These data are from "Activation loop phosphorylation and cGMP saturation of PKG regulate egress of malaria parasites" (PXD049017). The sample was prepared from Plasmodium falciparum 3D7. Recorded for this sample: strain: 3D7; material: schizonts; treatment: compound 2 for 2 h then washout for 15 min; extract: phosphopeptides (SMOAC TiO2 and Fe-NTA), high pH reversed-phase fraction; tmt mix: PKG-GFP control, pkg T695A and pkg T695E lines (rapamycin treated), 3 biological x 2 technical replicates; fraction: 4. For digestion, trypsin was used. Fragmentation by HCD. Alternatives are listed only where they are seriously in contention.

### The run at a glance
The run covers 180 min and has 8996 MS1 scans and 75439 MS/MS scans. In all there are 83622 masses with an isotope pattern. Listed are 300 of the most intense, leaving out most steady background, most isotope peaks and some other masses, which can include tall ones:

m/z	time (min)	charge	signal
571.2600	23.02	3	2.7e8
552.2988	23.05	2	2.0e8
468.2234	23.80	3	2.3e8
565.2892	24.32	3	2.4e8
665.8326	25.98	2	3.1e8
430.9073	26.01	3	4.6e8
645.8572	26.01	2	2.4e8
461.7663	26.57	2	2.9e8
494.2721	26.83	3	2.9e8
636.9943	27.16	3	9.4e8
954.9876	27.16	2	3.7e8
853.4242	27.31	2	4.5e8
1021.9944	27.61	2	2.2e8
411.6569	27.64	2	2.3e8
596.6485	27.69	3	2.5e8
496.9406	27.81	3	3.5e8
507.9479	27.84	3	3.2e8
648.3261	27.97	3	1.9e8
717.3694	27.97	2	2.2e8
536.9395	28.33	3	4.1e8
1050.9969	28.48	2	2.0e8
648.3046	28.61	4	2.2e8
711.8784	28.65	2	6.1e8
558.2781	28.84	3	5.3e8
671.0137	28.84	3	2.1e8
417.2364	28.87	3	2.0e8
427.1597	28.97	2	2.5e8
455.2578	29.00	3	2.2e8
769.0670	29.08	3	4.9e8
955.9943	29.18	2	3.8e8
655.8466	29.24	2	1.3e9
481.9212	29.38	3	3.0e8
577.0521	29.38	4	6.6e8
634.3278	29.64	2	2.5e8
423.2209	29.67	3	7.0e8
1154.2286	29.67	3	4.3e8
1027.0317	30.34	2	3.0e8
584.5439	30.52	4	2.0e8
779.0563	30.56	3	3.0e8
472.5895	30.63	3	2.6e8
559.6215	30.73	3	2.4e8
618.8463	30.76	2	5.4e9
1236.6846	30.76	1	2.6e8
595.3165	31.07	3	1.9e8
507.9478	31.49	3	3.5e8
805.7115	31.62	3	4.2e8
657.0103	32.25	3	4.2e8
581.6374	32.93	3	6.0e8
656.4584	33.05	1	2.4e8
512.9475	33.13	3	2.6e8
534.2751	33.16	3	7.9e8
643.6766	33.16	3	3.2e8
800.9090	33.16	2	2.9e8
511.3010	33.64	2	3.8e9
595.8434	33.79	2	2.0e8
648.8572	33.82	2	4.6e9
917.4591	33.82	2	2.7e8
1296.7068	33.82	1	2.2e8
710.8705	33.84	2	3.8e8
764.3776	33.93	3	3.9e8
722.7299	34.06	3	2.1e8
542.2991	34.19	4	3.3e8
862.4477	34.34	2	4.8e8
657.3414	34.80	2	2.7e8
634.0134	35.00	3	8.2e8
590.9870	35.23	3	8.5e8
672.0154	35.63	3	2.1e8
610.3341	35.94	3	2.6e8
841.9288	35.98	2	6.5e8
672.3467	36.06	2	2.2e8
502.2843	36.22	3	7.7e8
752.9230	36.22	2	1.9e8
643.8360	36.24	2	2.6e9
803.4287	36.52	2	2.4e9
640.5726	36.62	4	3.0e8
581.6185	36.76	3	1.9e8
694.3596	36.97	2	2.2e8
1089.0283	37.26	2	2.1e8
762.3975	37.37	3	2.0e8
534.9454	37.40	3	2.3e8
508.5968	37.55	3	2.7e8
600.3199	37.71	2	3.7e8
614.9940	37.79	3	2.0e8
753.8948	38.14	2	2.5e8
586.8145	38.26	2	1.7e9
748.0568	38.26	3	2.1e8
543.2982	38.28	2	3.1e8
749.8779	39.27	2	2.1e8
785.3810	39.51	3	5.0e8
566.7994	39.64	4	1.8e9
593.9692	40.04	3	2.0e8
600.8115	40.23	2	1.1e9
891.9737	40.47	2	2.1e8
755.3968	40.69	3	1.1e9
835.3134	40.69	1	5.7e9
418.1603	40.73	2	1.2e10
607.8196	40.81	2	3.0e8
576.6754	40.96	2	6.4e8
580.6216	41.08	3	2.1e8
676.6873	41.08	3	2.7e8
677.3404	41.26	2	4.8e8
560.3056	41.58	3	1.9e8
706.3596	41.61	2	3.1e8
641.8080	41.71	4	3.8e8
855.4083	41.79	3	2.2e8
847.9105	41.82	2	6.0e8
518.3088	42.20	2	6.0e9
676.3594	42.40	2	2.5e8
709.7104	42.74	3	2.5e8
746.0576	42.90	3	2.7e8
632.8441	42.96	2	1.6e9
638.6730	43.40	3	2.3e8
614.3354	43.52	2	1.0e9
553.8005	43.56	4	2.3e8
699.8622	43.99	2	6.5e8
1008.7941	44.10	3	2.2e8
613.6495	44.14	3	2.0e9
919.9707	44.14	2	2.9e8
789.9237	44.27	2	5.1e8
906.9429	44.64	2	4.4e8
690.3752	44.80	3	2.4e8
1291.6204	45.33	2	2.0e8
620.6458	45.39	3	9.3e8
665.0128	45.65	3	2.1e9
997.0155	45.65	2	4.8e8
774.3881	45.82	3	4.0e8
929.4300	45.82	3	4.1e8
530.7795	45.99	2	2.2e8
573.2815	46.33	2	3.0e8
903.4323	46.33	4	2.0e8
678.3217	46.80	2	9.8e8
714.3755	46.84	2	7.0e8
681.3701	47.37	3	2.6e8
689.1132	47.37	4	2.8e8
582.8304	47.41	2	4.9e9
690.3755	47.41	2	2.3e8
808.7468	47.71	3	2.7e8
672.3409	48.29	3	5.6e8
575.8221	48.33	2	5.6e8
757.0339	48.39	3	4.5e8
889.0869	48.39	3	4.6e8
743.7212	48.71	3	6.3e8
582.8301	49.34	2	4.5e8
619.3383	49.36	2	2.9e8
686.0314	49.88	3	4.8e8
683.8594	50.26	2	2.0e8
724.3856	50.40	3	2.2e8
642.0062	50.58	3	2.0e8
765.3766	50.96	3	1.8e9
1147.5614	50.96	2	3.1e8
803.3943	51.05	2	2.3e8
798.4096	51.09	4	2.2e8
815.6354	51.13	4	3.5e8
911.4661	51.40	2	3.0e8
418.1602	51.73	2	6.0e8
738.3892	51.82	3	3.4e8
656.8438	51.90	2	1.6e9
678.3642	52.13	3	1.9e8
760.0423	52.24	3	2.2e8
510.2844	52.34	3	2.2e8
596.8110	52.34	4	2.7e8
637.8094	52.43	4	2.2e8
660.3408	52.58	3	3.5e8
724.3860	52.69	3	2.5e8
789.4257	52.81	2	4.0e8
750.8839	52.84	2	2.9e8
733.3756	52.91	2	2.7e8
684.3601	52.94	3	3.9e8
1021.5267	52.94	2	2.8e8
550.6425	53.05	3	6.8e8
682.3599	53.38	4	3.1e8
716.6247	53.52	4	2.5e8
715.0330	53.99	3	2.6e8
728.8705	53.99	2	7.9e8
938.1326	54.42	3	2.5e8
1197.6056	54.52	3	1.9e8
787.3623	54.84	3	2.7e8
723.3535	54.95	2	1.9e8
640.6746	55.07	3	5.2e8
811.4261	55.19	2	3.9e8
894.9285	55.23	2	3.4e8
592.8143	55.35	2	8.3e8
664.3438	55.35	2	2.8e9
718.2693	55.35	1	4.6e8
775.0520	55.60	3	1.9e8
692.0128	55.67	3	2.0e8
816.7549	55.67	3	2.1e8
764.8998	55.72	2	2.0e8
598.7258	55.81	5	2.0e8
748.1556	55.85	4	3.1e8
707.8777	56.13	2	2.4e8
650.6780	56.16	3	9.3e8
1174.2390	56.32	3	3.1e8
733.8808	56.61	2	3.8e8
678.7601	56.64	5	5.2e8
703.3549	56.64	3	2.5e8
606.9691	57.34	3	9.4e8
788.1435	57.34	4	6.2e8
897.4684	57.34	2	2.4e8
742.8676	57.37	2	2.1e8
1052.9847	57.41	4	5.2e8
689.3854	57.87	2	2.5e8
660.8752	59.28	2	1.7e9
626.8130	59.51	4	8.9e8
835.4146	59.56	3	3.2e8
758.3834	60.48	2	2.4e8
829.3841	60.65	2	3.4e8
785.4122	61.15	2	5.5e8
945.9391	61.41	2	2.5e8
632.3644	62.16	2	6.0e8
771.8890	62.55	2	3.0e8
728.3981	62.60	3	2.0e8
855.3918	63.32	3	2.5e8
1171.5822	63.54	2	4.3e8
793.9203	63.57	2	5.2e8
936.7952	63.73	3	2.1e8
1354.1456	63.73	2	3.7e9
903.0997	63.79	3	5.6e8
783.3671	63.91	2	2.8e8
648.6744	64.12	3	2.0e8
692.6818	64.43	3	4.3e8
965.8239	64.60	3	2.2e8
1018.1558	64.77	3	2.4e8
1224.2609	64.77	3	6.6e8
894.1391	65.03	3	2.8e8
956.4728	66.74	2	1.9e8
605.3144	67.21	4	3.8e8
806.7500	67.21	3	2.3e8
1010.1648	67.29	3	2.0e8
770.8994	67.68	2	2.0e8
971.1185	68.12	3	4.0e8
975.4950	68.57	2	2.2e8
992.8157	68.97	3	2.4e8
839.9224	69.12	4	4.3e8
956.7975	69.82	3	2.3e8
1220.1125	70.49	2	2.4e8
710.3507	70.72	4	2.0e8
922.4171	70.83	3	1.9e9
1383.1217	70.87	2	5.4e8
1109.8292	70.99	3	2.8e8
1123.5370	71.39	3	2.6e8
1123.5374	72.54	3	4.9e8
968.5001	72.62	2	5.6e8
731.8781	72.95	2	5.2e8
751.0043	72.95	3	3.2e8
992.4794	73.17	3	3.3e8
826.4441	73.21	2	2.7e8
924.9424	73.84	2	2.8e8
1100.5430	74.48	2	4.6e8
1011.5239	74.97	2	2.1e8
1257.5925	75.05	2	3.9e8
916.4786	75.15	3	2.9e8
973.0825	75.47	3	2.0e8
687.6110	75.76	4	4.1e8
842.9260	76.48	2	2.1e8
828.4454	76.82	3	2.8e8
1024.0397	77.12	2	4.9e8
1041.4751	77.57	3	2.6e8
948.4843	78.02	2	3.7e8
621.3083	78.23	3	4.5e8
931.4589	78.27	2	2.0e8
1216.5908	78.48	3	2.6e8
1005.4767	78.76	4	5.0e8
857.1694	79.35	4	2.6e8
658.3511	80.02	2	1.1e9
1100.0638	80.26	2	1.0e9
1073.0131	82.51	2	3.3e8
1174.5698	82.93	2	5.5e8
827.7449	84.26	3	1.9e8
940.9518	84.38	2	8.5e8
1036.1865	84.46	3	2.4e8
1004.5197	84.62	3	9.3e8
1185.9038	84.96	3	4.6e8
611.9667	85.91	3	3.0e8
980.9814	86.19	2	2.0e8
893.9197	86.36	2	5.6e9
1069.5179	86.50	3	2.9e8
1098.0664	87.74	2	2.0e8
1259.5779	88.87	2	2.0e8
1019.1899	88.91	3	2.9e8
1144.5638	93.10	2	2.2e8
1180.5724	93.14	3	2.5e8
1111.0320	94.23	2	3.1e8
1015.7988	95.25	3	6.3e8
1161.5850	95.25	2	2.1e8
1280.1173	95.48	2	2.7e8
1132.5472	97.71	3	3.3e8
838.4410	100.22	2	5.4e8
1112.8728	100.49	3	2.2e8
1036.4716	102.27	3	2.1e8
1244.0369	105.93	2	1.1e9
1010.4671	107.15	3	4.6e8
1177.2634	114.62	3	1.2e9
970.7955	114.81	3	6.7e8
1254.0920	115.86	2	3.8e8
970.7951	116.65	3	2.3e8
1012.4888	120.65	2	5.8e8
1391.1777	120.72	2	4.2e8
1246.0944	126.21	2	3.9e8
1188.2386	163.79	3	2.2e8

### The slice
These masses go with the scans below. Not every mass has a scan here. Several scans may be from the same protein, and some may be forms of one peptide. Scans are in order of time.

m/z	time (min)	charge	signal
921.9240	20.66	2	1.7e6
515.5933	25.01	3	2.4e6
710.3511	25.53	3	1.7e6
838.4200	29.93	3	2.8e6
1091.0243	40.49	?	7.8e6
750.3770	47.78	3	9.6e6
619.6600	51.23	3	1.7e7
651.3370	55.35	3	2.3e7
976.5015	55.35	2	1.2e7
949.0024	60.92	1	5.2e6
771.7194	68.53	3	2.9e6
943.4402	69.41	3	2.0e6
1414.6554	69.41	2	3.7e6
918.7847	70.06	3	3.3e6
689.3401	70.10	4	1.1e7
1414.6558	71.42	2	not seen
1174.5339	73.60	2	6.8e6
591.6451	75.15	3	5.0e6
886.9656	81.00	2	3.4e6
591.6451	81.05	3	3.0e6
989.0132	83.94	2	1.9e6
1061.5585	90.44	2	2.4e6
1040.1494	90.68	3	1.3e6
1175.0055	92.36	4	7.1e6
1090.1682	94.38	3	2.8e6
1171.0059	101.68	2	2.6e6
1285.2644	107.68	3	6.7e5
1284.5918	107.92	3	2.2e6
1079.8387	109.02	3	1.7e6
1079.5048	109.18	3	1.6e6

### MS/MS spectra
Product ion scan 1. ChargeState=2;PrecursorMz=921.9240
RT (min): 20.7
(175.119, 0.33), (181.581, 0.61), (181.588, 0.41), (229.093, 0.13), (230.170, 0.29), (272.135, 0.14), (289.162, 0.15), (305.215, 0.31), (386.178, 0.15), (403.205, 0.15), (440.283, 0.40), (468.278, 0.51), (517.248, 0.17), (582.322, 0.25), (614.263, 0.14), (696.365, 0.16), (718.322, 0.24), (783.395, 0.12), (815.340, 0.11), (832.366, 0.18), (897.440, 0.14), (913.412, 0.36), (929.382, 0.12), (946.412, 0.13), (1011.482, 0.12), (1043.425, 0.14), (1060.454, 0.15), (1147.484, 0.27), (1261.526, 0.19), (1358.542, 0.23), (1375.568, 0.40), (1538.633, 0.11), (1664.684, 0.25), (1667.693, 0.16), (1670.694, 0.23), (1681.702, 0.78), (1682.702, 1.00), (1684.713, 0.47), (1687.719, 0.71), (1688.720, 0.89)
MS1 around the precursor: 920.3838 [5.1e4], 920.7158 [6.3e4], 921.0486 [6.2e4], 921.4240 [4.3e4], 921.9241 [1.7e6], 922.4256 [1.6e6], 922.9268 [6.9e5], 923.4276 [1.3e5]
Identified fragments:
y1 175.119
y2 289.162
y3 403.205
y4 517.248
y6 718.322
y7 832.366
y8 946.412
y9 1060.454
y10 1147.484
y11 1261.526
y12 1375.568
b1 468.278
b2 582.322
b3 696.365
b4 783.395
b5 897.440
b6 1011.482
y2-NH3 272.135
y3-NH3 386.178
y5-NH3 614.263
y7-NH3 815.340
y8-NH3 929.382
y9-NH3 1043.425
y12-NH3 1358.542
a1 440.283
p-NH3^2 913.412
internal NN 229.093
intact tag 305.215
Peptide matches:
  [TMTpro]-YNNSNNNSNNNNR (very strong, 99%)

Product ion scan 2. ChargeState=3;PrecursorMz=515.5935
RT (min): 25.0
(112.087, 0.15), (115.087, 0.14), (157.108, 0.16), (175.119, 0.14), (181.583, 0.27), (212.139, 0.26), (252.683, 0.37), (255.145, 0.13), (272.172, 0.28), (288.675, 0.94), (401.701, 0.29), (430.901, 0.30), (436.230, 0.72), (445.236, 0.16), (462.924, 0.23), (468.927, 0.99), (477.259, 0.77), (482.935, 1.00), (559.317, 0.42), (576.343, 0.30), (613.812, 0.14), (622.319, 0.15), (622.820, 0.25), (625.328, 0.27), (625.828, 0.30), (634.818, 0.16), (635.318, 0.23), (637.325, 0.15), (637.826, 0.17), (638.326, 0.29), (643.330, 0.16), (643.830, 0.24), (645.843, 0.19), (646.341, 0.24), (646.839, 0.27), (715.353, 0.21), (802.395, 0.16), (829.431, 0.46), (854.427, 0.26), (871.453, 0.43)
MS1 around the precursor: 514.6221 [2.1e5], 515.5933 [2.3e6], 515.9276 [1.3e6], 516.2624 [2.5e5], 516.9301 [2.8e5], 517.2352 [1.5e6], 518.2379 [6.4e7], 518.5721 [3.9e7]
Identified fragments:
y1 175.119
y2 272.172
b2 576.343
b2^2 288.675
y1-H2O 157.108
y2-NH3 255.145
y7-H3PO4 871.453
y7-H3PO4^2 436.230
b2-NH3 559.317
p-H3PO4^3 482.935
imm(R-NH3) 112.087
Peptide matches:
  [TMTpro]-RDPS[Phospho]NYRPR (strong, 90%)

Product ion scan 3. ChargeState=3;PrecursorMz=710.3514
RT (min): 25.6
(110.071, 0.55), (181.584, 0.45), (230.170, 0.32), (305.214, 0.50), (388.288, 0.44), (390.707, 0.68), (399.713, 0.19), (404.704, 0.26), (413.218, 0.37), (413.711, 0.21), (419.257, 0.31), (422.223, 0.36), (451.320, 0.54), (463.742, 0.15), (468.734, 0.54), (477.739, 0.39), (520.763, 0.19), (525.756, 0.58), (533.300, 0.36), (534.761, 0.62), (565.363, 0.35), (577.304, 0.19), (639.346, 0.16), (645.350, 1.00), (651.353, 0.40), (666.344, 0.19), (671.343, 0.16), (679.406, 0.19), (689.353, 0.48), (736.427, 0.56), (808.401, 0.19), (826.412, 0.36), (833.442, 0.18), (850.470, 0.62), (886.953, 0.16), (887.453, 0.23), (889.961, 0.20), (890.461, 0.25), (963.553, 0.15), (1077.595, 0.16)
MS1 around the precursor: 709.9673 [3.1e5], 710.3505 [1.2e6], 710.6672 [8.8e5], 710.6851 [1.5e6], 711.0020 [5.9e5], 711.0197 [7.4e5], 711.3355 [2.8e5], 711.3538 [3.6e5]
Identified fragments:
y1 451.320
y2 565.363
y3 679.406
y4 736.427
y5 850.470
y6 963.553
y7 1077.595
b1 419.257
b2 533.300
y5-NH3 833.442
b4-H3PO4 689.353
b5-H3PO4 826.412
b5-H3PO4^2 413.711
b6-H3PO4^2 477.739
b7-H3PO4^2 534.761
imm(H) 110.071
intact tag 305.214
Peptide matches:
  [TMTpro]-NNS[Phospho]SHQNINGNNK[TMTpro] (weak, 60%)
  [TMTpro]-NNSS[Phospho]HQNINGNNK[TMTpro] (weak, 40%)
These differ only in where the modification sits.

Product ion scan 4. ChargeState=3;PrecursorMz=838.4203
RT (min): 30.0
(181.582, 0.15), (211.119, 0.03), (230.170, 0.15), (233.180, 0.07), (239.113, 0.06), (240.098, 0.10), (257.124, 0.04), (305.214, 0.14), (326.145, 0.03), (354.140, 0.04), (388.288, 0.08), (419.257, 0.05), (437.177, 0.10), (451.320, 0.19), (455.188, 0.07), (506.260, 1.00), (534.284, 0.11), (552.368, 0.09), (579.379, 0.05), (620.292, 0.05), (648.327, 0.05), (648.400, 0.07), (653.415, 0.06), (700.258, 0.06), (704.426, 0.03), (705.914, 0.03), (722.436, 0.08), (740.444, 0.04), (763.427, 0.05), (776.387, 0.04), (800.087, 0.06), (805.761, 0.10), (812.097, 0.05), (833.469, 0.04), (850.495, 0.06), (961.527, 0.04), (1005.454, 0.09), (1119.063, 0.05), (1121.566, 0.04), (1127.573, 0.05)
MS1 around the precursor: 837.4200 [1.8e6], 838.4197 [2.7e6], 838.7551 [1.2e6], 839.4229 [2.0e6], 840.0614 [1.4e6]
Identified fragments:
y1 451.320
y2 579.379
b1 419.257
b2 534.284
b3 648.327
b4 776.387
b6 1005.454
y3-H3PO4 648.400
y4-H3PO4 763.427
y7-H3PO4^2 705.914
p-H3PO4^3 805.761
intact tag 305.214
Peptide matches:
  [TMTpro]-NDNQNDSQK[TMTpro]DS[Phospho]QK[TMTpro] (strong, 95%)

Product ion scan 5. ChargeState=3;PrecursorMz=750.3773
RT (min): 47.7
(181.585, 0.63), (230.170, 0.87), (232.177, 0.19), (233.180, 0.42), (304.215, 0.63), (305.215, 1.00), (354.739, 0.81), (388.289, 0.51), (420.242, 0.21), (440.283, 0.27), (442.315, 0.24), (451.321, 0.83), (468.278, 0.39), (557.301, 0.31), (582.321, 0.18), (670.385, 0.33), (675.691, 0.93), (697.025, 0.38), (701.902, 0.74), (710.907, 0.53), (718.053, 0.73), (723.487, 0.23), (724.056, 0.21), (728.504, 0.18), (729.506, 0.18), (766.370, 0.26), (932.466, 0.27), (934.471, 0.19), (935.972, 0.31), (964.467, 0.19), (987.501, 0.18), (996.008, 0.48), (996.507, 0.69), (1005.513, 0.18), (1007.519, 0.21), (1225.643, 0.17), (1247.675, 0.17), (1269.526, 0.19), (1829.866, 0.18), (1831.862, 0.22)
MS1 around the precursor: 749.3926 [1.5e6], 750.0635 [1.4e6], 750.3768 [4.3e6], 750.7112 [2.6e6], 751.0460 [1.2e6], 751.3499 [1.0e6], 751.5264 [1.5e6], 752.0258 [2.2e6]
Identified fragments:
y1 451.321
y2^2 442.315
b1 468.278
b2 582.321
b4-H3PO4 766.370
a1 440.283
intact tag 305.215
Peptide matches:
  [TMTpro]-YNS[Phospho]DEEEDK[TMTpro]K[TMTpro] (strong, 90%)

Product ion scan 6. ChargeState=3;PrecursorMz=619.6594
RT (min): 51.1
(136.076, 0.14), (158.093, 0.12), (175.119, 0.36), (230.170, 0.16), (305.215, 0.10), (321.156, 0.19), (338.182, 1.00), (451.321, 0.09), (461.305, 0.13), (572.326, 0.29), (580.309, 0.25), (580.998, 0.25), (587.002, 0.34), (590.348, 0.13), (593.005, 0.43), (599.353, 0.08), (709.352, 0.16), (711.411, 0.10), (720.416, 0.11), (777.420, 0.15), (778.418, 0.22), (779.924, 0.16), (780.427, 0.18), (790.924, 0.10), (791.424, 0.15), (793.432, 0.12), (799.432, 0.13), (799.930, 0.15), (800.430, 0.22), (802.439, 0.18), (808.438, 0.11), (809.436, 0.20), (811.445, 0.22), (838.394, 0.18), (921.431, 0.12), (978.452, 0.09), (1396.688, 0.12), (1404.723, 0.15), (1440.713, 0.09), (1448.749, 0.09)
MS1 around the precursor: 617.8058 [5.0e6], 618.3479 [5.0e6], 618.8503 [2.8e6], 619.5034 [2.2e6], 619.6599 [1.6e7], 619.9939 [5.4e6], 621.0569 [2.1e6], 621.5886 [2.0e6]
Identified fragments:
y1 175.119
y2 338.182
y4 580.309
y5 709.352
y6 838.394
y1-NH3 158.093
y2-NH3 321.156
y7-H3PO4 921.431
b3-H3PO4^2 461.305
b5-H3PO4^2 590.348
b7-H3PO4^2 711.411
p-H3PO4^3 587.002
imm(Y) 136.076
intact tag 305.215
Peptide matches:
  [TMTpro]-K[TMTpro]TT[Phospho]EEIEYR (strong, 90%)
  [TMTpro]-K[TMTpro]T[Phospho]TEEIEYR (very weak, 5%)
These differ only in where the modification sits.

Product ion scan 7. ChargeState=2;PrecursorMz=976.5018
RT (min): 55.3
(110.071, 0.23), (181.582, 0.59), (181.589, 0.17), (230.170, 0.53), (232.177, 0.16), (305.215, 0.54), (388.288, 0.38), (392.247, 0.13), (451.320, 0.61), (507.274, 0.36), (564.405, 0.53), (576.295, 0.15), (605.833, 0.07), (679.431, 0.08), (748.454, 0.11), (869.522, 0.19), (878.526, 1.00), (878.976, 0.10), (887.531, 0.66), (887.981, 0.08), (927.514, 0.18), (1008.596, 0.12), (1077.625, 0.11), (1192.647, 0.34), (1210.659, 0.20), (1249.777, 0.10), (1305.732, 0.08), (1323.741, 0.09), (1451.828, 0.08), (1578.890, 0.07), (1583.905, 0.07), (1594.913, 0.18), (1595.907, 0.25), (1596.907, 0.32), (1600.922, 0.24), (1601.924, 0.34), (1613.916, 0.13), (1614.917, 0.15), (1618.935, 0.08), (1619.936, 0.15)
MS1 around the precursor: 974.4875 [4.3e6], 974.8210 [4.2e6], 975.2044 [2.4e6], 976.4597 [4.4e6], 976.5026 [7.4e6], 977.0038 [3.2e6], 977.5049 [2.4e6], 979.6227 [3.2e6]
Identified fragments:
y1 451.320
y2 564.405
y3 679.431
b1 392.247
b2 507.274
y4-H3PO4 748.454
b3-H3PO4 576.295
b4-H3PO4 1008.596
p-H3PO4^2 927.514
intact tag 305.215
Peptide matches:
  [TMTpro]-SDS[Phospho]K[TMTpro]S[Phospho]DIK[TMTpro] (very strong, 99%)

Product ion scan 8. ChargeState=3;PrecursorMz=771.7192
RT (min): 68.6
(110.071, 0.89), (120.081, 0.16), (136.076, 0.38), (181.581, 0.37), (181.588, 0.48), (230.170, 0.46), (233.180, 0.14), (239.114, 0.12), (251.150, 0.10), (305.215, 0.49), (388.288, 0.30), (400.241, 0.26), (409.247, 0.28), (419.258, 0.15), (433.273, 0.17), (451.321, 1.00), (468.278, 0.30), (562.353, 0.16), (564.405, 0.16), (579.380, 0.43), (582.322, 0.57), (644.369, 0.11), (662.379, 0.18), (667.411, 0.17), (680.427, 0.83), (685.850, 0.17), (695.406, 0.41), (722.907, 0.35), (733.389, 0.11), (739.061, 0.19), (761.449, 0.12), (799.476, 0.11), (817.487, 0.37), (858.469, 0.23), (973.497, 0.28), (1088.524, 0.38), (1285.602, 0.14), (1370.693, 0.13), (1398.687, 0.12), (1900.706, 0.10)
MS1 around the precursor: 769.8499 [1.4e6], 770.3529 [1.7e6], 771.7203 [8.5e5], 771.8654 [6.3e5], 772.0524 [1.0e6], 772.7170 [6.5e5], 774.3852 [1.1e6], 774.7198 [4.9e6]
Identified fragments:
y1 451.321
y2 579.380
y3 680.427
y4 817.487
y4^2 409.247
b1 468.278
b2 582.322
b3 695.406
b4 858.469
b5 973.497
b6 1088.524
y2-NH3 562.353
y4-H2O 799.476
y4-H2O^2 400.241
b8-H3PO4 1285.602
b9-H3PO4 1398.687
a3 667.411
p-H3PO4^3 739.061
internal HT 239.114
internal IH 251.150
imm(H) 110.071
imm(Y) 136.076
intact tag 305.215
Peptide matches:
  [TMTpro]-YNIYDDQS[Phospho]IHTQK[TMTpro] (very strong, 99%)

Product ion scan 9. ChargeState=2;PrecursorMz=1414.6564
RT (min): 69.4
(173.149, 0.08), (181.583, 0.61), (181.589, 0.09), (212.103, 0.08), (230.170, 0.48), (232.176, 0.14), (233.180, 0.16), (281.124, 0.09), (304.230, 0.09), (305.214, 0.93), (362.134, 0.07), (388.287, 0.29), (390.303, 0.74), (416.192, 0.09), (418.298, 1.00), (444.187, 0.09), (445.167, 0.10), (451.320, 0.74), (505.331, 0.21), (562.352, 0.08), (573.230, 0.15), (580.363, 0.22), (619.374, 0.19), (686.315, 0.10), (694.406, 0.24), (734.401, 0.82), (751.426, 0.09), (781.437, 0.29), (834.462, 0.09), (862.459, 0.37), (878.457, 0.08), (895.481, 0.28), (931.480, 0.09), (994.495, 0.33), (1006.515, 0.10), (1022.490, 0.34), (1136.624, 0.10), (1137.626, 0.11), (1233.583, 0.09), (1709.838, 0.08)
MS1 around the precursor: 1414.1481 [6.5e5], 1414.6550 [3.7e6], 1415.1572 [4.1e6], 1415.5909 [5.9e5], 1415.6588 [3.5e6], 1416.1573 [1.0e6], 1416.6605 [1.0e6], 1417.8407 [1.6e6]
Identified fragments:
y1 451.320
y2 580.363
y3 694.406
y4 781.437
y5 895.481
y7 1136.624
b1 418.298
b2 505.331
b3 619.374
b4 734.401
b5 862.459
b6 1022.490
b8 1233.583
y2-H2O 562.352
y5-NH3 878.457
y6-NH3 1006.515
a1 390.303
a5 834.462
a6 994.495
internal PN 212.103
internal QNSN 444.187
internal SNDQ 445.167
intact tag 305.214
y7+i 1137.626
Peptide matches:
  [TMTpro]-ISNDQC[Carbamidomethyl]PNS[Phospho]YELQNSNEK[TMTpro] (strong, 90%)
  [TMTpro]-ISNDQC[Carbamidomethyl]PNSY[Phospho]ELQNSNEK[TMTpro] (very weak, 10%)
These differ only in where the modification sits.

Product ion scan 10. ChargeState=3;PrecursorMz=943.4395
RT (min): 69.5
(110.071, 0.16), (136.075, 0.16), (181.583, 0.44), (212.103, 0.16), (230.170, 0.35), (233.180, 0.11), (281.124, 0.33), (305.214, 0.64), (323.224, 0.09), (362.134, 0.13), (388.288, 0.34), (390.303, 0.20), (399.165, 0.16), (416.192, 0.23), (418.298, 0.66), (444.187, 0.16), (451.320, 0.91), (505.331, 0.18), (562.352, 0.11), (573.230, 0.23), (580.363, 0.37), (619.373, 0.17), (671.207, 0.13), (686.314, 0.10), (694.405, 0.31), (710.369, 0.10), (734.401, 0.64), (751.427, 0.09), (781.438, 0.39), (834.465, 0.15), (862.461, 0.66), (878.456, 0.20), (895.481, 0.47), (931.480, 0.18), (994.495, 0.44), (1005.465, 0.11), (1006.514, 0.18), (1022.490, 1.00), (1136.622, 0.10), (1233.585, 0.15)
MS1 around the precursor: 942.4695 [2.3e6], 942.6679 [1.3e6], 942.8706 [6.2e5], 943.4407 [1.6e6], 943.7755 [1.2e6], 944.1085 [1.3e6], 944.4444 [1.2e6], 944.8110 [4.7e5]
Same neutral mass as scan 9, in a different charge state and at about the same time. Recurring here: scan 9's b6, b8, y1, y2, y3, y4, y5 and y7.
Identified fragments:
y1 451.320
y2 580.363
y3 694.405
y4 781.438
y5 895.481
y7 1136.622
b1 418.298
b2 505.331
b3 619.373
b4 734.401
b5 862.461
b6 1022.490
b8 1233.585
y2-H2O 562.352
y5-NH3 878.456
y6-NH3 1006.514
b6-NH3 1005.465
a1 390.303
a5 834.465
a6 994.495
internal PN 212.103
internal QNSN 444.187
internal PNS[Phospho]YE 671.207
imm(Y) 136.075
intact tag 305.214
Peptide matches:
  [TMTpro]-ISNDQC[Carbamidomethyl]PNS[Phospho]YELQNSNEK[TMTpro] (strong, 90%)
  [TMTpro]-ISNDQC[Carbamidomethyl]PNSY[Phospho]ELQNSNEK[TMTpro] (very weak, 5%)
These differ only in where the modification sits.

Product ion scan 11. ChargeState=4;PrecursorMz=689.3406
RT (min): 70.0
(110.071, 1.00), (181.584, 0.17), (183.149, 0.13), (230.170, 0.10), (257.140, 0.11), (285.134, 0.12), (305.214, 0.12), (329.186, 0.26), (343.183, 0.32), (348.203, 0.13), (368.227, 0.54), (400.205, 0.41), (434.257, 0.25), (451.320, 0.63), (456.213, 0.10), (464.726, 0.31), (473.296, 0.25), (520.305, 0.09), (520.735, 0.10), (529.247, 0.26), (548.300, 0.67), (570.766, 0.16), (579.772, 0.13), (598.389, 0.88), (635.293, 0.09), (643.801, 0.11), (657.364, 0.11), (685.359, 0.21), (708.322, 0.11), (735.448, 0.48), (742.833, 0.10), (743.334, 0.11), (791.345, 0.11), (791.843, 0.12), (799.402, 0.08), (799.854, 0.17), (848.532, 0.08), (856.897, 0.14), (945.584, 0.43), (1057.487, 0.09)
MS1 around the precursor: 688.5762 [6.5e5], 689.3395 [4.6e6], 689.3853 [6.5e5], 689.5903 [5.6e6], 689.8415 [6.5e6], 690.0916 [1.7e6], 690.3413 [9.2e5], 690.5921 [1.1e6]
Identified fragments:
y1 451.320
y2 598.389
y3 735.448
y3^2 368.227
y4 848.532
y5 945.584
y5^2 473.296
b1 434.257
b2 548.300
b3 685.359
b3^2 343.183
b4 799.402
b4^2 400.205
b5^2 464.726
b6 1057.487
b6^2 529.247
b7^2 579.772
b8^2 643.801
b9^2 708.322
b5-NH3^2 456.213
b6-NH3^2 520.735
b7-H2O^2 570.766
b8-NH3^2 635.293
b10-H3PO4^2 742.833
b11-H3PO4^2 799.854
a2 520.305
a3 657.364
internal HF-CO 257.140
internal HF 285.134
internal PIH 348.203
imm(H) 110.071
intact tag 305.214
b10-H3PO4^2+i 743.334
Peptide matches:
  [TMTpro]-ENHNEETQES[Phospho]NIPIHFK[TMTpro] (very strong, 98%)

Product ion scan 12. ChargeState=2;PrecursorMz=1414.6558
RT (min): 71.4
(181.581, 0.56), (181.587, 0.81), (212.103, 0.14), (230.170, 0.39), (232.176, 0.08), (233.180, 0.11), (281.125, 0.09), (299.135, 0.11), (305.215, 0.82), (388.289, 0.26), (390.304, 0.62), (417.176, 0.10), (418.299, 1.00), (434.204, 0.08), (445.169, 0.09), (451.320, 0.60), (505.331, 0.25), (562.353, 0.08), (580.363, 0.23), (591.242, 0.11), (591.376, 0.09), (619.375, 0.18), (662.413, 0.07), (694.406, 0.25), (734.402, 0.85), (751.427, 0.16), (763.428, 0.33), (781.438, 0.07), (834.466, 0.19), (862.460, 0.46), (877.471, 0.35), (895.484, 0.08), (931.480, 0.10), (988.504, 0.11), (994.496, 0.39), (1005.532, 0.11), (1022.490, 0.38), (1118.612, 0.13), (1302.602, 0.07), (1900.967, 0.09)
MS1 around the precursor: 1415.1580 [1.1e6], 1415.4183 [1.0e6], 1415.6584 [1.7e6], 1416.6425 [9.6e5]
Same neutral mass as scan 10, in a different charge state, but 2 min later. A modification may sit on another residue here, which would move the fragments between the two sites. Recurring here: that scan's b2, b3, b4, b5, b6, y1, y2 and y3.
Identified fragments:
y1 451.320
y2 580.363
y3 694.406
b1 418.299
b2 505.331
b3 619.375
b4 734.402
b5 862.460
b6 1022.490
y2-H2O 562.353
y4-H3PO4 763.428
y5-H3PO4 877.471
y6-H3PO4 1005.532
y7-H3PO4 1118.612
b9-H2O 1302.602
a1 390.304
a3 591.376
a5 834.466
a6 994.496
internal PN 212.103
internal PNS-H2O 281.125
internal PNS 299.135
internal SNDQ 445.169
internal PNSYE 591.242
intact tag 305.215
Peptide matches:
  [TMTpro]-ISNDQC[Carbamidomethyl]PNSYELQNS[Phospho]NEK[TMTpro] (very strong, 99%)

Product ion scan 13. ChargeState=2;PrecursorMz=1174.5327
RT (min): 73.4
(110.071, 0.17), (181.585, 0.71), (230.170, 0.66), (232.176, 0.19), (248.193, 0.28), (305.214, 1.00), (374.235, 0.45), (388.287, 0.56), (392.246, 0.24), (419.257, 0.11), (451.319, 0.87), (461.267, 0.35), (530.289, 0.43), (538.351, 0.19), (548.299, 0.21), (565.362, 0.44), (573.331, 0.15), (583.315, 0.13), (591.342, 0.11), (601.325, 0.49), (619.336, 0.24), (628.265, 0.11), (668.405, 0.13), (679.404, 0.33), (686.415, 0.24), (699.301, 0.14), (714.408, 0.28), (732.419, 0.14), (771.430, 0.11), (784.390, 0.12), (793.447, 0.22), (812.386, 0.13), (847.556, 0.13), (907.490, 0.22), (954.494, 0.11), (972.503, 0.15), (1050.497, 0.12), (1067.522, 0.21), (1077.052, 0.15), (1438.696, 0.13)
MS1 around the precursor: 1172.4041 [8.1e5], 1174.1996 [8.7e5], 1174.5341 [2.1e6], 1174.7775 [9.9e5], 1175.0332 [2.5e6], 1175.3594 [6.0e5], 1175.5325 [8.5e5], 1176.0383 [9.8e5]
Identified fragments:
y1 451.319
y2 565.362
y3 679.404
y4 793.447
y5 907.490
y6 1067.522
b1 392.246
y6-NH3 1050.497
b2-H3PO4 461.267
b3-H3PO4 548.299
b3-H2O 628.265
b4-H3PO4 619.336
b4-H2O 699.301
b5-H3PO4 732.419
b5-H2O 812.386
intact tag 305.214
Peptide matches:
  [TMTpro]-SS[Phospho]SAIGS[Phospho]NLC[Carbamidomethyl]NNNNK[TMTpro] (weak, 40%)
  [TMTpro]-SS[Phospho]S[Phospho]AIGSNLC[Carbamidomethyl]NNNNK[TMTpro] (very weak, 25%)
  [TMTpro]-S[Phospho]SSAIGS[Phospho]NLC[Carbamidomethyl]NNNNK[TMTpro] (very weak, 15%)
  [TMTpro]-S[Phospho]SS[Phospho]AIGSNLC[Carbamidomethyl]NNNNK[TMTpro] (very weak, 10%)
These differ only in where the modification sits.

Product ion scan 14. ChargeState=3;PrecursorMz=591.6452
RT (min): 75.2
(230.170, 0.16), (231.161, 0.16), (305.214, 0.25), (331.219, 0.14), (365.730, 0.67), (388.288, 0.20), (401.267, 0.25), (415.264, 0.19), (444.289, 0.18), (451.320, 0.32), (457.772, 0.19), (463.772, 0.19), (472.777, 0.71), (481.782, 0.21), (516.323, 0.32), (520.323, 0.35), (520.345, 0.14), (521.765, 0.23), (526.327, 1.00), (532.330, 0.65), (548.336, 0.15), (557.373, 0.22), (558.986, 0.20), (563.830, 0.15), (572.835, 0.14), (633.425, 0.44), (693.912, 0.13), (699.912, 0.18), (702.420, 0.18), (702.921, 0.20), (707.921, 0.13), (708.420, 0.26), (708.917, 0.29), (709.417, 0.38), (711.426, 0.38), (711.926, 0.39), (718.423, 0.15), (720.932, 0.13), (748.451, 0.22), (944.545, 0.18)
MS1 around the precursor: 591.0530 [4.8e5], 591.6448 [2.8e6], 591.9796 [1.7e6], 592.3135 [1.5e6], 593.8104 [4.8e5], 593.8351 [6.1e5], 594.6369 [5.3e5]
Identified fragments:
y1 451.320
b1^2 231.161
b3^2 331.219
b6^2 521.765
y2-H3PO4 520.345
y4-H3PO4 748.451
b2-NH3 557.373
b4-H3PO4^2 365.730
b5-H3PO4^2 415.264
b6-H3PO4 944.545
b6-H3PO4^2 472.777
a3 633.425
p-H3PO4^3 558.986
intact tag 305.214
Peptide matches:
  [TMTpro]-RLSS[Phospho]VDLS[Phospho]K[TMTpro] (strong, 95%)

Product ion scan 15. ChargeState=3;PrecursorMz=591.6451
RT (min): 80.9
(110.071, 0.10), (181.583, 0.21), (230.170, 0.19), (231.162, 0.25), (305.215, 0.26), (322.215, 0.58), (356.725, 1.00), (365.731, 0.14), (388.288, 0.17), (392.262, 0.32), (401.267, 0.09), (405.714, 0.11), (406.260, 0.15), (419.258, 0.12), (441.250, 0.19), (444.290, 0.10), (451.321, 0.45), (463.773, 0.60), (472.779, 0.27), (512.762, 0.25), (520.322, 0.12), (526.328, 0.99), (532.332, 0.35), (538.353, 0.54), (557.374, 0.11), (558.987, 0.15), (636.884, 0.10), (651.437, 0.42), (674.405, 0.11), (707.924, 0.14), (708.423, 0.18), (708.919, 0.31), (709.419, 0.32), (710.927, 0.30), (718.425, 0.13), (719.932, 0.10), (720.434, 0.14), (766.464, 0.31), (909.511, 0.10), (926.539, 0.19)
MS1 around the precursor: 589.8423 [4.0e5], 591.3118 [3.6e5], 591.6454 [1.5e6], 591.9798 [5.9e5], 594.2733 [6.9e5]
Identified fragments:
y1 451.321
y2 538.353
y3 651.437
y4 766.464
b1^2 231.162
b2-NH3 557.374
b3-H3PO4^2 322.215
b4-H3PO4^2 405.714
b6-H3PO4^2 512.762
p-H3PO4^3 558.987
intact tag 305.215
Peptide matches:
  [TMTpro]-RLS[Phospho]S[Phospho]VDLSK[TMTpro] (very strong, 99%)

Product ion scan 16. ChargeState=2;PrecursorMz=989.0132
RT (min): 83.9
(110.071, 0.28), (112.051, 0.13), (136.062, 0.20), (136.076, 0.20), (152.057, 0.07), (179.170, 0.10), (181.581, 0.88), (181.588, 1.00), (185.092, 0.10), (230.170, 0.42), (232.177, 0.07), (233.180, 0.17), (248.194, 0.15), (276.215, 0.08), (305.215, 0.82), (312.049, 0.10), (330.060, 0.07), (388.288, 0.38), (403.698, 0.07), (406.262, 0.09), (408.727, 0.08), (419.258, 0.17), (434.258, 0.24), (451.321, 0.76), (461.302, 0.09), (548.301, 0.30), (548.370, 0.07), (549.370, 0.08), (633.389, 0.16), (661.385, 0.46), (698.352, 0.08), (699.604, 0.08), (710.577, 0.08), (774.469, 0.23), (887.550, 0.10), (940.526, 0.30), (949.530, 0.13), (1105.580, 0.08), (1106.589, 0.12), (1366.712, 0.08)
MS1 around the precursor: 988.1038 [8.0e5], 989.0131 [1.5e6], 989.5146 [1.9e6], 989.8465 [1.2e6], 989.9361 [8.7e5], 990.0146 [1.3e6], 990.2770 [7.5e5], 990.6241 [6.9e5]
Identified fragments:
y1 451.321
b1 434.258
b2 548.301
b3 661.385
b4 774.469
b5 887.550
y7-H3PO4 1105.580
a1 406.262
a3 633.389
intact tag 305.215
Peptide matches:
  [TMTpro]-ENILLS[Phospho]NENDK[TMTpro] (strong, 85%)

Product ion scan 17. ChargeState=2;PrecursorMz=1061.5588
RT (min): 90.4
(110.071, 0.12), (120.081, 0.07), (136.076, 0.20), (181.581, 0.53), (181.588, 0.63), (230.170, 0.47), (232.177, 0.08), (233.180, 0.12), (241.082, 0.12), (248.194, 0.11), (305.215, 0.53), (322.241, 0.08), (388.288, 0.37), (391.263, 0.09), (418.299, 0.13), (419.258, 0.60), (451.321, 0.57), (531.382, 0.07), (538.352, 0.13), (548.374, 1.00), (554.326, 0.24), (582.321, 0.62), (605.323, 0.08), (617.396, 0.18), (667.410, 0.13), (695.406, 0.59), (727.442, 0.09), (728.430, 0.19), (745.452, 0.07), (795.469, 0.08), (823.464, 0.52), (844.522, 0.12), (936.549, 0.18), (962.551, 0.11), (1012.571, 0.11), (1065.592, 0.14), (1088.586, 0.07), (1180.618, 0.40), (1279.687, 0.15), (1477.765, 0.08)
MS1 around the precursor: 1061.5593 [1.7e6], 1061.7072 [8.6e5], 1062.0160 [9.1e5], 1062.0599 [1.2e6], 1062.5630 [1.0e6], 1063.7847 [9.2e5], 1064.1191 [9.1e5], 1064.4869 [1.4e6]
Identified fragments:
y1 451.321
y2 548.374
b1 419.258
b2 582.321
b3 695.406
b4 823.464
b5 936.549
b6 1065.592
b7 1180.618
b8 1279.687
y3-H3PO4 617.396
y4-H3PO4 745.452
y5-H3PO4 844.522
y7-H3PO4 1088.586
a1 391.263
a2 554.326
a3 667.410
a4 795.469
p-H3PO4^2 1012.571
imm(Y) 136.076
intact tag 305.215
Peptide matches:
  [TMTpro]-NYIQIEDVQS[Phospho]PK[TMTpro] (very strong, 99%)

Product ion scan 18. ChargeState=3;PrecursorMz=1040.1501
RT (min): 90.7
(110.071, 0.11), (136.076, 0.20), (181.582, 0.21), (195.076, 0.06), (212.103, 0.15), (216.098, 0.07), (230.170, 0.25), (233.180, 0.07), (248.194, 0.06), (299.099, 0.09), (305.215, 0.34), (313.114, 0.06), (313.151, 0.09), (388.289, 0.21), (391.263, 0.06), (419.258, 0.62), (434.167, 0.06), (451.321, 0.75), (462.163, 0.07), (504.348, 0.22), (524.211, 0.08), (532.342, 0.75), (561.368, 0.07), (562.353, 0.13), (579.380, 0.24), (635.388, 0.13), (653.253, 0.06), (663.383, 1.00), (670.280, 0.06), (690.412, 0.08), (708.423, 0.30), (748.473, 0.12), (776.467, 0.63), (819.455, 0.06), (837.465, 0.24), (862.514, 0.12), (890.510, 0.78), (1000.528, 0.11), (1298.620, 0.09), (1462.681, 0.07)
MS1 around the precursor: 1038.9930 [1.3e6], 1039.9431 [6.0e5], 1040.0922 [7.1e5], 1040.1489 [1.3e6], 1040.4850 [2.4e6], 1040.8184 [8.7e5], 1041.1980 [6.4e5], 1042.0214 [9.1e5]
Identified fragments:
y1 451.321
y2 579.380
y3 708.423
y4 837.465
y5 1000.528
b1 419.258
b2 532.342
b3 663.383
b4 776.467
b5 890.510
y2-H2O 561.368
y2-NH3 562.353
y3-H2O 690.412
y4-H2O 819.455
y8-H3PO4 1298.620
a1 391.263
a2 504.348
a3 635.388
a4 748.473
a5 862.514
internal NP 212.103
internal NT 216.098
internal PNT 313.151
internal PNTNNE 670.280
imm(Y) 136.076
intact tag 305.215
Peptide matches:
  [TMTpro]-NIMINPNTNNEYDS[Phospho]NYEEQK[TMTpro] (moderate, 80%)
  [TMTpro]-NIMINPNT[Phospho]NNEYDSNYEEQK[TMTpro] (very weak, 15%)
These differ only in where the modification sits.

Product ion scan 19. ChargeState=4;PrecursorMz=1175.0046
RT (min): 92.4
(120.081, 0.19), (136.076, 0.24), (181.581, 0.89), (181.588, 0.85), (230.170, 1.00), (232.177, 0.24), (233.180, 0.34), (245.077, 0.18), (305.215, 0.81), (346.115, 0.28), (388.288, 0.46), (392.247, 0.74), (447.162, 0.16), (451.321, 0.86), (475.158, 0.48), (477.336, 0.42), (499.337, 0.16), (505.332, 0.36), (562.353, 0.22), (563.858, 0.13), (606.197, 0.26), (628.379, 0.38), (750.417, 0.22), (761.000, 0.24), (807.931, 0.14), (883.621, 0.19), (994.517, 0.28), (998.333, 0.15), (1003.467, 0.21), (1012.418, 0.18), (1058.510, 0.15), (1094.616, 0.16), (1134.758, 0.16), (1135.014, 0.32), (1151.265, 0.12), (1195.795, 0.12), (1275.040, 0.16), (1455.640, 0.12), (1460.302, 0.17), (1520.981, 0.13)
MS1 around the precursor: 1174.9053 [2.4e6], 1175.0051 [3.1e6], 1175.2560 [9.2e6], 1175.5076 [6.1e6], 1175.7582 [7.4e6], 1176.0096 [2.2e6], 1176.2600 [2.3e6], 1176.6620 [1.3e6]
Identified fragments:
y1 451.321
y2 883.621
y3^2 499.337
y4^2 563.858
y5^2 628.379
y7^2 750.417
y8^2 807.931
b1 392.247
b2 505.332
b3 562.353
b7 1058.510
b7-CH4SO 994.517
a2 477.336
imm(F) 120.081
imm(Y) 136.076
intact tag 305.215
Peptide matches:
  [TMTpro]-SIGM[Oxidation]SFDNFYEGREDS[Phospho]DDEDEEDDEDEENK[TMTpro]K[TMTpro] (weak, 60%)
  [TMTpro]-SIGM[Oxidation]S[Phospho]FDNFYEGREDSDDEDEEDDEDEENK[TMTpro]K[TMTpro] (very weak, 20%)
  [TMTpro]-SIGM[Oxidation]SFDNFY[Phospho]EGREDSDDEDEEDDEDEENK[TMTpro]K[TMTpro] (very weak, 5%)
These differ only in where the modification sits.

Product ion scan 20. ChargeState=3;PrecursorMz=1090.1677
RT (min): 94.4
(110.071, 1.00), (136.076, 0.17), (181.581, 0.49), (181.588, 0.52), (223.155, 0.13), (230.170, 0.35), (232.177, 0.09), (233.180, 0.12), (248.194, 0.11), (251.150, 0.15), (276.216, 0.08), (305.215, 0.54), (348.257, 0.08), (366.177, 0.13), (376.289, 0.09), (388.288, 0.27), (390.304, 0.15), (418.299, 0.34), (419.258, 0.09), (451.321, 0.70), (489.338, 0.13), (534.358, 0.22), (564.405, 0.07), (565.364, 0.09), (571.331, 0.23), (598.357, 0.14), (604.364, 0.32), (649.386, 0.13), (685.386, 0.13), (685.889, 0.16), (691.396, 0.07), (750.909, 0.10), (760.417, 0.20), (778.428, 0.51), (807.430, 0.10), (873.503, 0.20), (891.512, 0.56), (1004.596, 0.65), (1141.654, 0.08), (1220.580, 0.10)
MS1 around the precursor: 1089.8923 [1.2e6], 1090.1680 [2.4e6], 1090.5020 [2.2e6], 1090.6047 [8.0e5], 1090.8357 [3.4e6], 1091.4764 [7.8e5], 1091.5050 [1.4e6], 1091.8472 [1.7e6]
Identified fragments:
y1 451.321
y2 598.357
b1 418.299
b2 489.338
b3 604.364
b4 691.396
b5 778.428
b6 891.512
b7 1004.596
b8 1141.654
b8^2 571.331
b10^2 685.386
y2-CH4SO 534.358
y3-CH4SO 649.386
b5-H2O 760.417
b6-H2O 873.503
a1 390.304
internal LH-CO 223.155
internal LH 251.150
internal HID 366.177
imm(H) 110.071
intact tag 305.215
b10^2+i 685.889
Peptide matches:
  [TMTpro]-IADSSLLHIDENQT[Phospho]EEDNM[Oxidation]DM[Oxidation]K[TMTpro] (very strong, 99%)

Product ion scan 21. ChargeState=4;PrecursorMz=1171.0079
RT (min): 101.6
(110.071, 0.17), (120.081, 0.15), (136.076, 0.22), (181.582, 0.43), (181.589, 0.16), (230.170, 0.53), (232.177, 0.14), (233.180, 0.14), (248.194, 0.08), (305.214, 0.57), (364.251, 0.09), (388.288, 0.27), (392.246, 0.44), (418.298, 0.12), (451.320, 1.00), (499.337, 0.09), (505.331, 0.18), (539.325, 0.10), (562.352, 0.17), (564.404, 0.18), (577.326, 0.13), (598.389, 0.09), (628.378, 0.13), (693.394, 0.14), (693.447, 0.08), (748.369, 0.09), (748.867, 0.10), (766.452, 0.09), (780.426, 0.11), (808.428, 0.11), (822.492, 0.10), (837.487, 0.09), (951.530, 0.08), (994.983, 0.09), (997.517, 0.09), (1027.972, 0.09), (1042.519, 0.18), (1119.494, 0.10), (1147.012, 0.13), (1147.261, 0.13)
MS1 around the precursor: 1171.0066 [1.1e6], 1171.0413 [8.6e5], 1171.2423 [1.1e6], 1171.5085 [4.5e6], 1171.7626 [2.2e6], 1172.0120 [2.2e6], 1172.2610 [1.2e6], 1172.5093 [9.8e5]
Identified fragments:
y1 451.320
y3^2 499.337
y5^2 628.378
b1 392.246
b2 505.331
b3 562.352
b4 693.394
b5 780.426
b7 1042.519
a1 364.251
imm(F) 120.081
imm(Y) 136.076
intact tag 305.214
Peptide matches:
  [TMTpro]-SIGMSFDNFYEGREDS[Phospho]DDEDEEDDEDEENK[TMTpro]K[TMTpro] (moderate, 75%)
  [TMTpro]-SIGMSFDNFY[Phospho]EGREDSDDEDEEDDEDEENK[TMTpro]K[TMTpro] (very weak, 15%)
These differ only in where the modification sits.

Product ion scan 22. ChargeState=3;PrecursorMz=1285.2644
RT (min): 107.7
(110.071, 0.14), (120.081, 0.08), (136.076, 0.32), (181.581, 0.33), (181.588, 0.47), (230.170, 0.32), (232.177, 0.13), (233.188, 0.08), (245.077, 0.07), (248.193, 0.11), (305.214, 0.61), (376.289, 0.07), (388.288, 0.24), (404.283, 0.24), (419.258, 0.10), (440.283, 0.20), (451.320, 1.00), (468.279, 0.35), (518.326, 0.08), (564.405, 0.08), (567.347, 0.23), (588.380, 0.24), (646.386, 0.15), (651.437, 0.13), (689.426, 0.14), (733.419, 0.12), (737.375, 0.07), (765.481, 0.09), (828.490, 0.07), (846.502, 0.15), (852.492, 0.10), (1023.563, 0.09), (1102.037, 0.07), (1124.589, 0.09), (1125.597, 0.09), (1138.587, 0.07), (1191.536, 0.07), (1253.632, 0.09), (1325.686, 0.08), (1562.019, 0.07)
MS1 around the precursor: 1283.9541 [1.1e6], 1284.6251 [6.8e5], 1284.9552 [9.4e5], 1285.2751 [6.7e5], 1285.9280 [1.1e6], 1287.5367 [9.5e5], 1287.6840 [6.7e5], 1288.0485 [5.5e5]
Identified fragments:
y1 451.320
y2 588.380
y3 689.426
y4 852.492
b1 404.283
b2 518.326
b3 646.386
b4 733.419
b5 846.502
b7 1124.589
b8 1253.632
b5-H2O 828.490
a1 376.289
internal DE 245.077
imm(H) 110.071
imm(Y) 136.076
intact tag 305.214
b7+i 1125.597
Peptide matches:
  [TMTpro]-VNQSLYDEATYEENNS[Phospho]IC[Carbamidomethyl]DIEQYTHK[TMTpro] picked at isotope +2 (weak, 45%)
  [TMTpro]-VNQSLYDEAT[Phospho]YEENNSIC[Carbamidomethyl]DIEQYTHK[TMTpro] picked at isotope +2 (very weak, 25%)
  [TMTpro]-VNQSLYDEATY[Phospho]EENNSIC[Carbamidomethyl]DIEQYTHK[TMTpro] picked at isotope +2 (very weak, 15%)
These differ only in where the modification sits.

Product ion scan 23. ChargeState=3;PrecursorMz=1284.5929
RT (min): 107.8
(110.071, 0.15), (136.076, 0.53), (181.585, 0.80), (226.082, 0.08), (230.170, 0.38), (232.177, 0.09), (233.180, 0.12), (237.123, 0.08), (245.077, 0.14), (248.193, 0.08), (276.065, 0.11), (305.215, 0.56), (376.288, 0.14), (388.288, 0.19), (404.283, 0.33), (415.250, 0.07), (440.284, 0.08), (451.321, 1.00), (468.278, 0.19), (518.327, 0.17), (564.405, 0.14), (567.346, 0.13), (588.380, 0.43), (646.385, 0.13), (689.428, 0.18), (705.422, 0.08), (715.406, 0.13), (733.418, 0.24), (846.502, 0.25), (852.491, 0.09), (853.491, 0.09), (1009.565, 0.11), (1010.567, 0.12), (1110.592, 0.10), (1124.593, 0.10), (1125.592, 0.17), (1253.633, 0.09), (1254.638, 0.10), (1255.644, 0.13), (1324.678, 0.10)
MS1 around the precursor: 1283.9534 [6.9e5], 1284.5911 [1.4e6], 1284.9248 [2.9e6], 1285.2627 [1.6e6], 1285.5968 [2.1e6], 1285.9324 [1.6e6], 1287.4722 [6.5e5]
Identified fragments:
y1 451.321
y2 588.380
y3 689.428
y4 852.491
b1 404.283
b2 518.327
b3 646.385
b4 733.418
b5 846.502
b6 1009.565
b7 1124.593
b8 1253.633
b9 1324.678
b4-H2O 715.406
a1 376.288
a4 705.422
internal DE 245.077
internal C[Carbamidomethyl]D 276.065
imm(H) 110.071
imm(Y) 136.076
intact tag 305.215
y4+i 853.491
b6+i 1010.567
b8+i 1254.638
b8+2i 1255.644
Peptide matches:
  [TMTpro]-VNQSLYDEATYEENNS[Phospho]IC[Carbamidomethyl]DIEQYTHK[TMTpro] (weak, 55%)
  [TMTpro]-VNQSLYDEAT[Phospho]YEENNSIC[Carbamidomethyl]DIEQYTHK[TMTpro] (very weak, 25%)
  [TMTpro]-VNQSLYDEATY[Phospho]EENNSIC[Carbamidomethyl]DIEQYTHK[TMTpro] (very weak, 20%)
These differ only in where the modification sits.

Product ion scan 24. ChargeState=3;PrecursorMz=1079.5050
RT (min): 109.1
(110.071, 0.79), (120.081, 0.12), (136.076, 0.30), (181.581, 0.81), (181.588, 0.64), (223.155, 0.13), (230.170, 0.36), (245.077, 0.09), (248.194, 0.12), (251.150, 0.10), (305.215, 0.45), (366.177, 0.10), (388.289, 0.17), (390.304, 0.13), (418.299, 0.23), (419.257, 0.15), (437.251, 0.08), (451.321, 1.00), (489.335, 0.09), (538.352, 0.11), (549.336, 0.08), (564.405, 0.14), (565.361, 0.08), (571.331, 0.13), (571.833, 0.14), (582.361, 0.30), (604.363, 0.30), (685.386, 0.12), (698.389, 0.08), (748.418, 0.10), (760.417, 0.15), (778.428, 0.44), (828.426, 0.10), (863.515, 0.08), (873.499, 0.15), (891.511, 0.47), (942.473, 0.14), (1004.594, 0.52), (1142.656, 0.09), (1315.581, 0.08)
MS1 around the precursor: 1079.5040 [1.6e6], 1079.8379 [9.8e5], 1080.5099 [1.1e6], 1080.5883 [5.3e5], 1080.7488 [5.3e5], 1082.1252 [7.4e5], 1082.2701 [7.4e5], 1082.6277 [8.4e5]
Against scan 20, this peptide measures about 31.99 Da lighter. The peaks in common include that scan's b2, b3, b5, b6, b7, b8^2, b10^2 and y1.
Identified fragments:
y1 451.321
y2 582.361
y4 828.426
y5 942.473
y8 1315.581
b1 418.299
b2 489.335
b3 604.363
b5 778.428
b6 891.511
b7 1004.594
b8^2 571.331
b10^2 685.386
b5-H2O 760.417
b6-H2O 873.499
a1 390.304
a6 863.515
internal LH-CO 223.155
internal DE 245.077
internal LH 251.150
internal HID 366.177
imm(H) 110.071
intact tag 305.215
b8^2+i 571.833
Peptide matches:
  [TMTpro]-IADSSLLHIDENQT[Phospho]EEDNMDMK[TMTpro] (very strong, 99%)

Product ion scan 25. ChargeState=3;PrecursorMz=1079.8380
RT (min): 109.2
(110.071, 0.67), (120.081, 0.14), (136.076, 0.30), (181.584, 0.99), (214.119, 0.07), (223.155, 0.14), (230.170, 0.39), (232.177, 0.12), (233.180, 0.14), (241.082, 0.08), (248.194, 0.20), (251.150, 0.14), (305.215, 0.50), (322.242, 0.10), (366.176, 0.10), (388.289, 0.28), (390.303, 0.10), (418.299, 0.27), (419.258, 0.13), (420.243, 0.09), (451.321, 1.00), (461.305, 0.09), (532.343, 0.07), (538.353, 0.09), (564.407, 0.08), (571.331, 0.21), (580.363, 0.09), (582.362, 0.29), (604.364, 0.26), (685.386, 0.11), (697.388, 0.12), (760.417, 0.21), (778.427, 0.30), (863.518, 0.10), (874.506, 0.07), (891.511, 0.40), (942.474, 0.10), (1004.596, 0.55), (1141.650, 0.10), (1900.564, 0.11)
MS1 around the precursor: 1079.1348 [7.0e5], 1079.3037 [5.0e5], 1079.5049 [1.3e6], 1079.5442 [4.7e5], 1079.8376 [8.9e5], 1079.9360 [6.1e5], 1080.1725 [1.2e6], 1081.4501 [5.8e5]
Identified fragments:
y1 451.321
y2 582.362
y3 697.388
y5 942.474
b1 418.299
b3 604.364
b5 778.427
b6 891.511
b7 1004.596
b8 1141.650
b8^2 571.331
b10^2 685.386
b5-H2O 760.417
a1 390.303
a6 863.518
internal LH-CO 223.155
internal LH 251.150
internal HID 366.176
imm(H) 110.071
intact tag 305.215
Peptide matches:
  [TMTpro]-IADSSLLHIDENQT[Phospho]EEDNMDMK[TMTpro] picked at isotope +1 (strong, 95%)

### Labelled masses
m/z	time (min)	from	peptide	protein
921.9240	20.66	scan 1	[TMTpro]-YNNSNNNSNNNNR	Uncharacterized protein (Q8I3F7)
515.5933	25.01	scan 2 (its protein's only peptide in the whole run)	[TMTpro]-RDPS[Phospho]NYRPR	ABC transporter E family member 1, putative (Q8I6Z4) (rests on one peptide)
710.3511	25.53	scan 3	[TMTpro]-NNS[Phospho]SHQNINGNNK[TMTpro] (site uncertain)	Phospholipid-transporting ATPase (Q8I5L4)
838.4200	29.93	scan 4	[TMTpro]-NDNQNDSQK[TMTpro]DS[Phospho]QK[TMTpro]	Uncharacterized protein (Q8I3F7)
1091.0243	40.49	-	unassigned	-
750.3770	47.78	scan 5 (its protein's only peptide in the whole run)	[TMTpro]-YNS[Phospho]DEEEDK[TMTpro]K[TMTpro]	Pre-mRNA-splicing factor CWC26, putative (Q8I4W6) (rests on one peptide)
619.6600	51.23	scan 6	[TMTpro]-K[TMTpro]TT[Phospho]EEIEYR (site uncertain)	Phospholipid-transporting ATPase (Q8I5L4)
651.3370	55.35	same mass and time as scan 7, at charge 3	[TMTpro]-SDS[Phospho]K[TMTpro]S[Phospho]DIK[TMTpro]	Phospholipid-transporting ATPase (Q8I5L4)
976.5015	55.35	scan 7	[TMTpro]-SDS[Phospho]K[TMTpro]S[Phospho]DIK[TMTpro]	Phospholipid-transporting ATPase (Q8I5L4)
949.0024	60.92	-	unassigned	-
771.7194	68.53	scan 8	[TMTpro]-YNIYDDQS[Phospho]IHTQK[TMTpro]	Uncharacterized protein (Q8I3F7)
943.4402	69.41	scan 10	[TMTpro]-ISNDQC[Carbamidomethyl]PNS[Phospho]YELQNSNEK[TMTpro] (site uncertain)	Uncharacterized protein (Q8I3F7)
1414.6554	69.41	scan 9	[TMTpro]-ISNDQC[Carbamidomethyl]PNS[Phospho]YELQNSNEK[TMTpro] (site uncertain)	Uncharacterized protein (Q8I3F7)
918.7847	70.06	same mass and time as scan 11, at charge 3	[TMTpro]-ENHNEETQES[Phospho]NIPIHFK[TMTpro]	Uncharacterized protein (Q8I3F7)
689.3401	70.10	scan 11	[TMTpro]-ENHNEETQES[Phospho]NIPIHFK[TMTpro]	Uncharacterized protein (Q8I3F7)
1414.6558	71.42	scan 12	[TMTpro]-ISNDQC[Carbamidomethyl]PNSYELQNS[Phospho]NEK[TMTpro]	Uncharacterized protein (Q8I3F7)
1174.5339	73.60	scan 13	[TMTpro]-SS[Phospho]SAIGS[Phospho]NLC[Carbamidomethyl]NNNNK[TMTpro] (site uncertain)	Phospholipid-transporting ATPase (Q8I5L4)
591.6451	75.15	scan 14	[TMTpro]-RLSS[Phospho]VDLS[Phospho]K[TMTpro]	Phospholipid-transporting ATPase (Q8I5L4)
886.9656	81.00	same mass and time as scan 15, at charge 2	[TMTpro]-RLS[Phospho]S[Phospho]VDLSK[TMTpro]	Phospholipid-transporting ATPase (Q8I5L4)
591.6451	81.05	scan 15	[TMTpro]-RLS[Phospho]S[Phospho]VDLSK[TMTpro]	Phospholipid-transporting ATPase (Q8I5L4)
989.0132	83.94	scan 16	[TMTpro]-ENILLS[Phospho]NENDK[TMTpro]	Uncharacterized protein (Q8I3F7)
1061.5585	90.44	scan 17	[TMTpro]-NYIQIEDVQS[Phospho]PK[TMTpro]	Uncharacterized protein (Q8I3F7)
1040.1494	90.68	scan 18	[TMTpro]-NIMINPNTNNEYDS[Phospho]NYEEQK[TMTpro] (site uncertain)	Uncharacterized protein (Q8I3F7)
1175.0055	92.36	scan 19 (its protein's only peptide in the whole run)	[TMTpro]-SIGM[Oxidation]SFDNFYEGREDS[Phospho]DDEDEEDDEDEENK[TMTpro]K[TMTpro] (site uncertain)	Uncharacterized protein (Q8I285) (rests on one peptide)
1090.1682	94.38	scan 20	[TMTpro]-IADSSLLHIDENQT[Phospho]EEDNM[Oxidation]DM[Oxidation]K[TMTpro]	Phospholipid-transporting ATPase (Q8I5L4)
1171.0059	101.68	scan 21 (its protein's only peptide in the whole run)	[TMTpro]-SIGMSFDNFYEGREDS[Phospho]DDEDEEDDEDEENK[TMTpro]K[TMTpro] (site uncertain)	Uncharacterized protein (Q8I285) (rests on one peptide)
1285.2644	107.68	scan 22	[TMTpro]-VNQSLYDEATYEENNS[Phospho]IC[Carbamidomethyl]DIEQYTHK[TMTpro] picked at isotope +2 (site uncertain)	Uncharacterized protein (Q8I3F7)
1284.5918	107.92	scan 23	[TMTpro]-VNQSLYDEATYEENNS[Phospho]IC[Carbamidomethyl]DIEQYTHK[TMTpro] (site uncertain)	Uncharacterized protein (Q8I3F7)
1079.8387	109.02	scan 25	[TMTpro]-IADSSLLHIDENQT[Phospho]EEDNMDMK[TMTpro] picked at isotope +1	Phospholipid-transporting ATPase (Q8I5L4)
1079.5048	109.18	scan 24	[TMTpro]-IADSSLLHIDENQT[Phospho]EEDNMDMK[TMTpro]	Phospholipid-transporting ATPase (Q8I5L4)

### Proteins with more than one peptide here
- Scans 1, 4, 8, 9, 10, 11, 12, 16, 17, 18, 22 and 23: 9 peptides of Uncharacterized protein (PF3D7_0531100, Q8I3F7). These scans cover residues 244-263, 609-621, 712-728, 764-775, 836-848, 1052-1069, 1294-1319, 1660-1672 and 1710-1720 of its 2698 residues.
- Scans 3, 6, 7, 13, 14, 15, 20, 24 and 25: 6 peptides of Phospholipid-transporting ATPase (PF3D7_1219600, Q8I5L4). These scans cover residues 311-319, 322-353, 561-582 and 590-602 of its 1555 residues.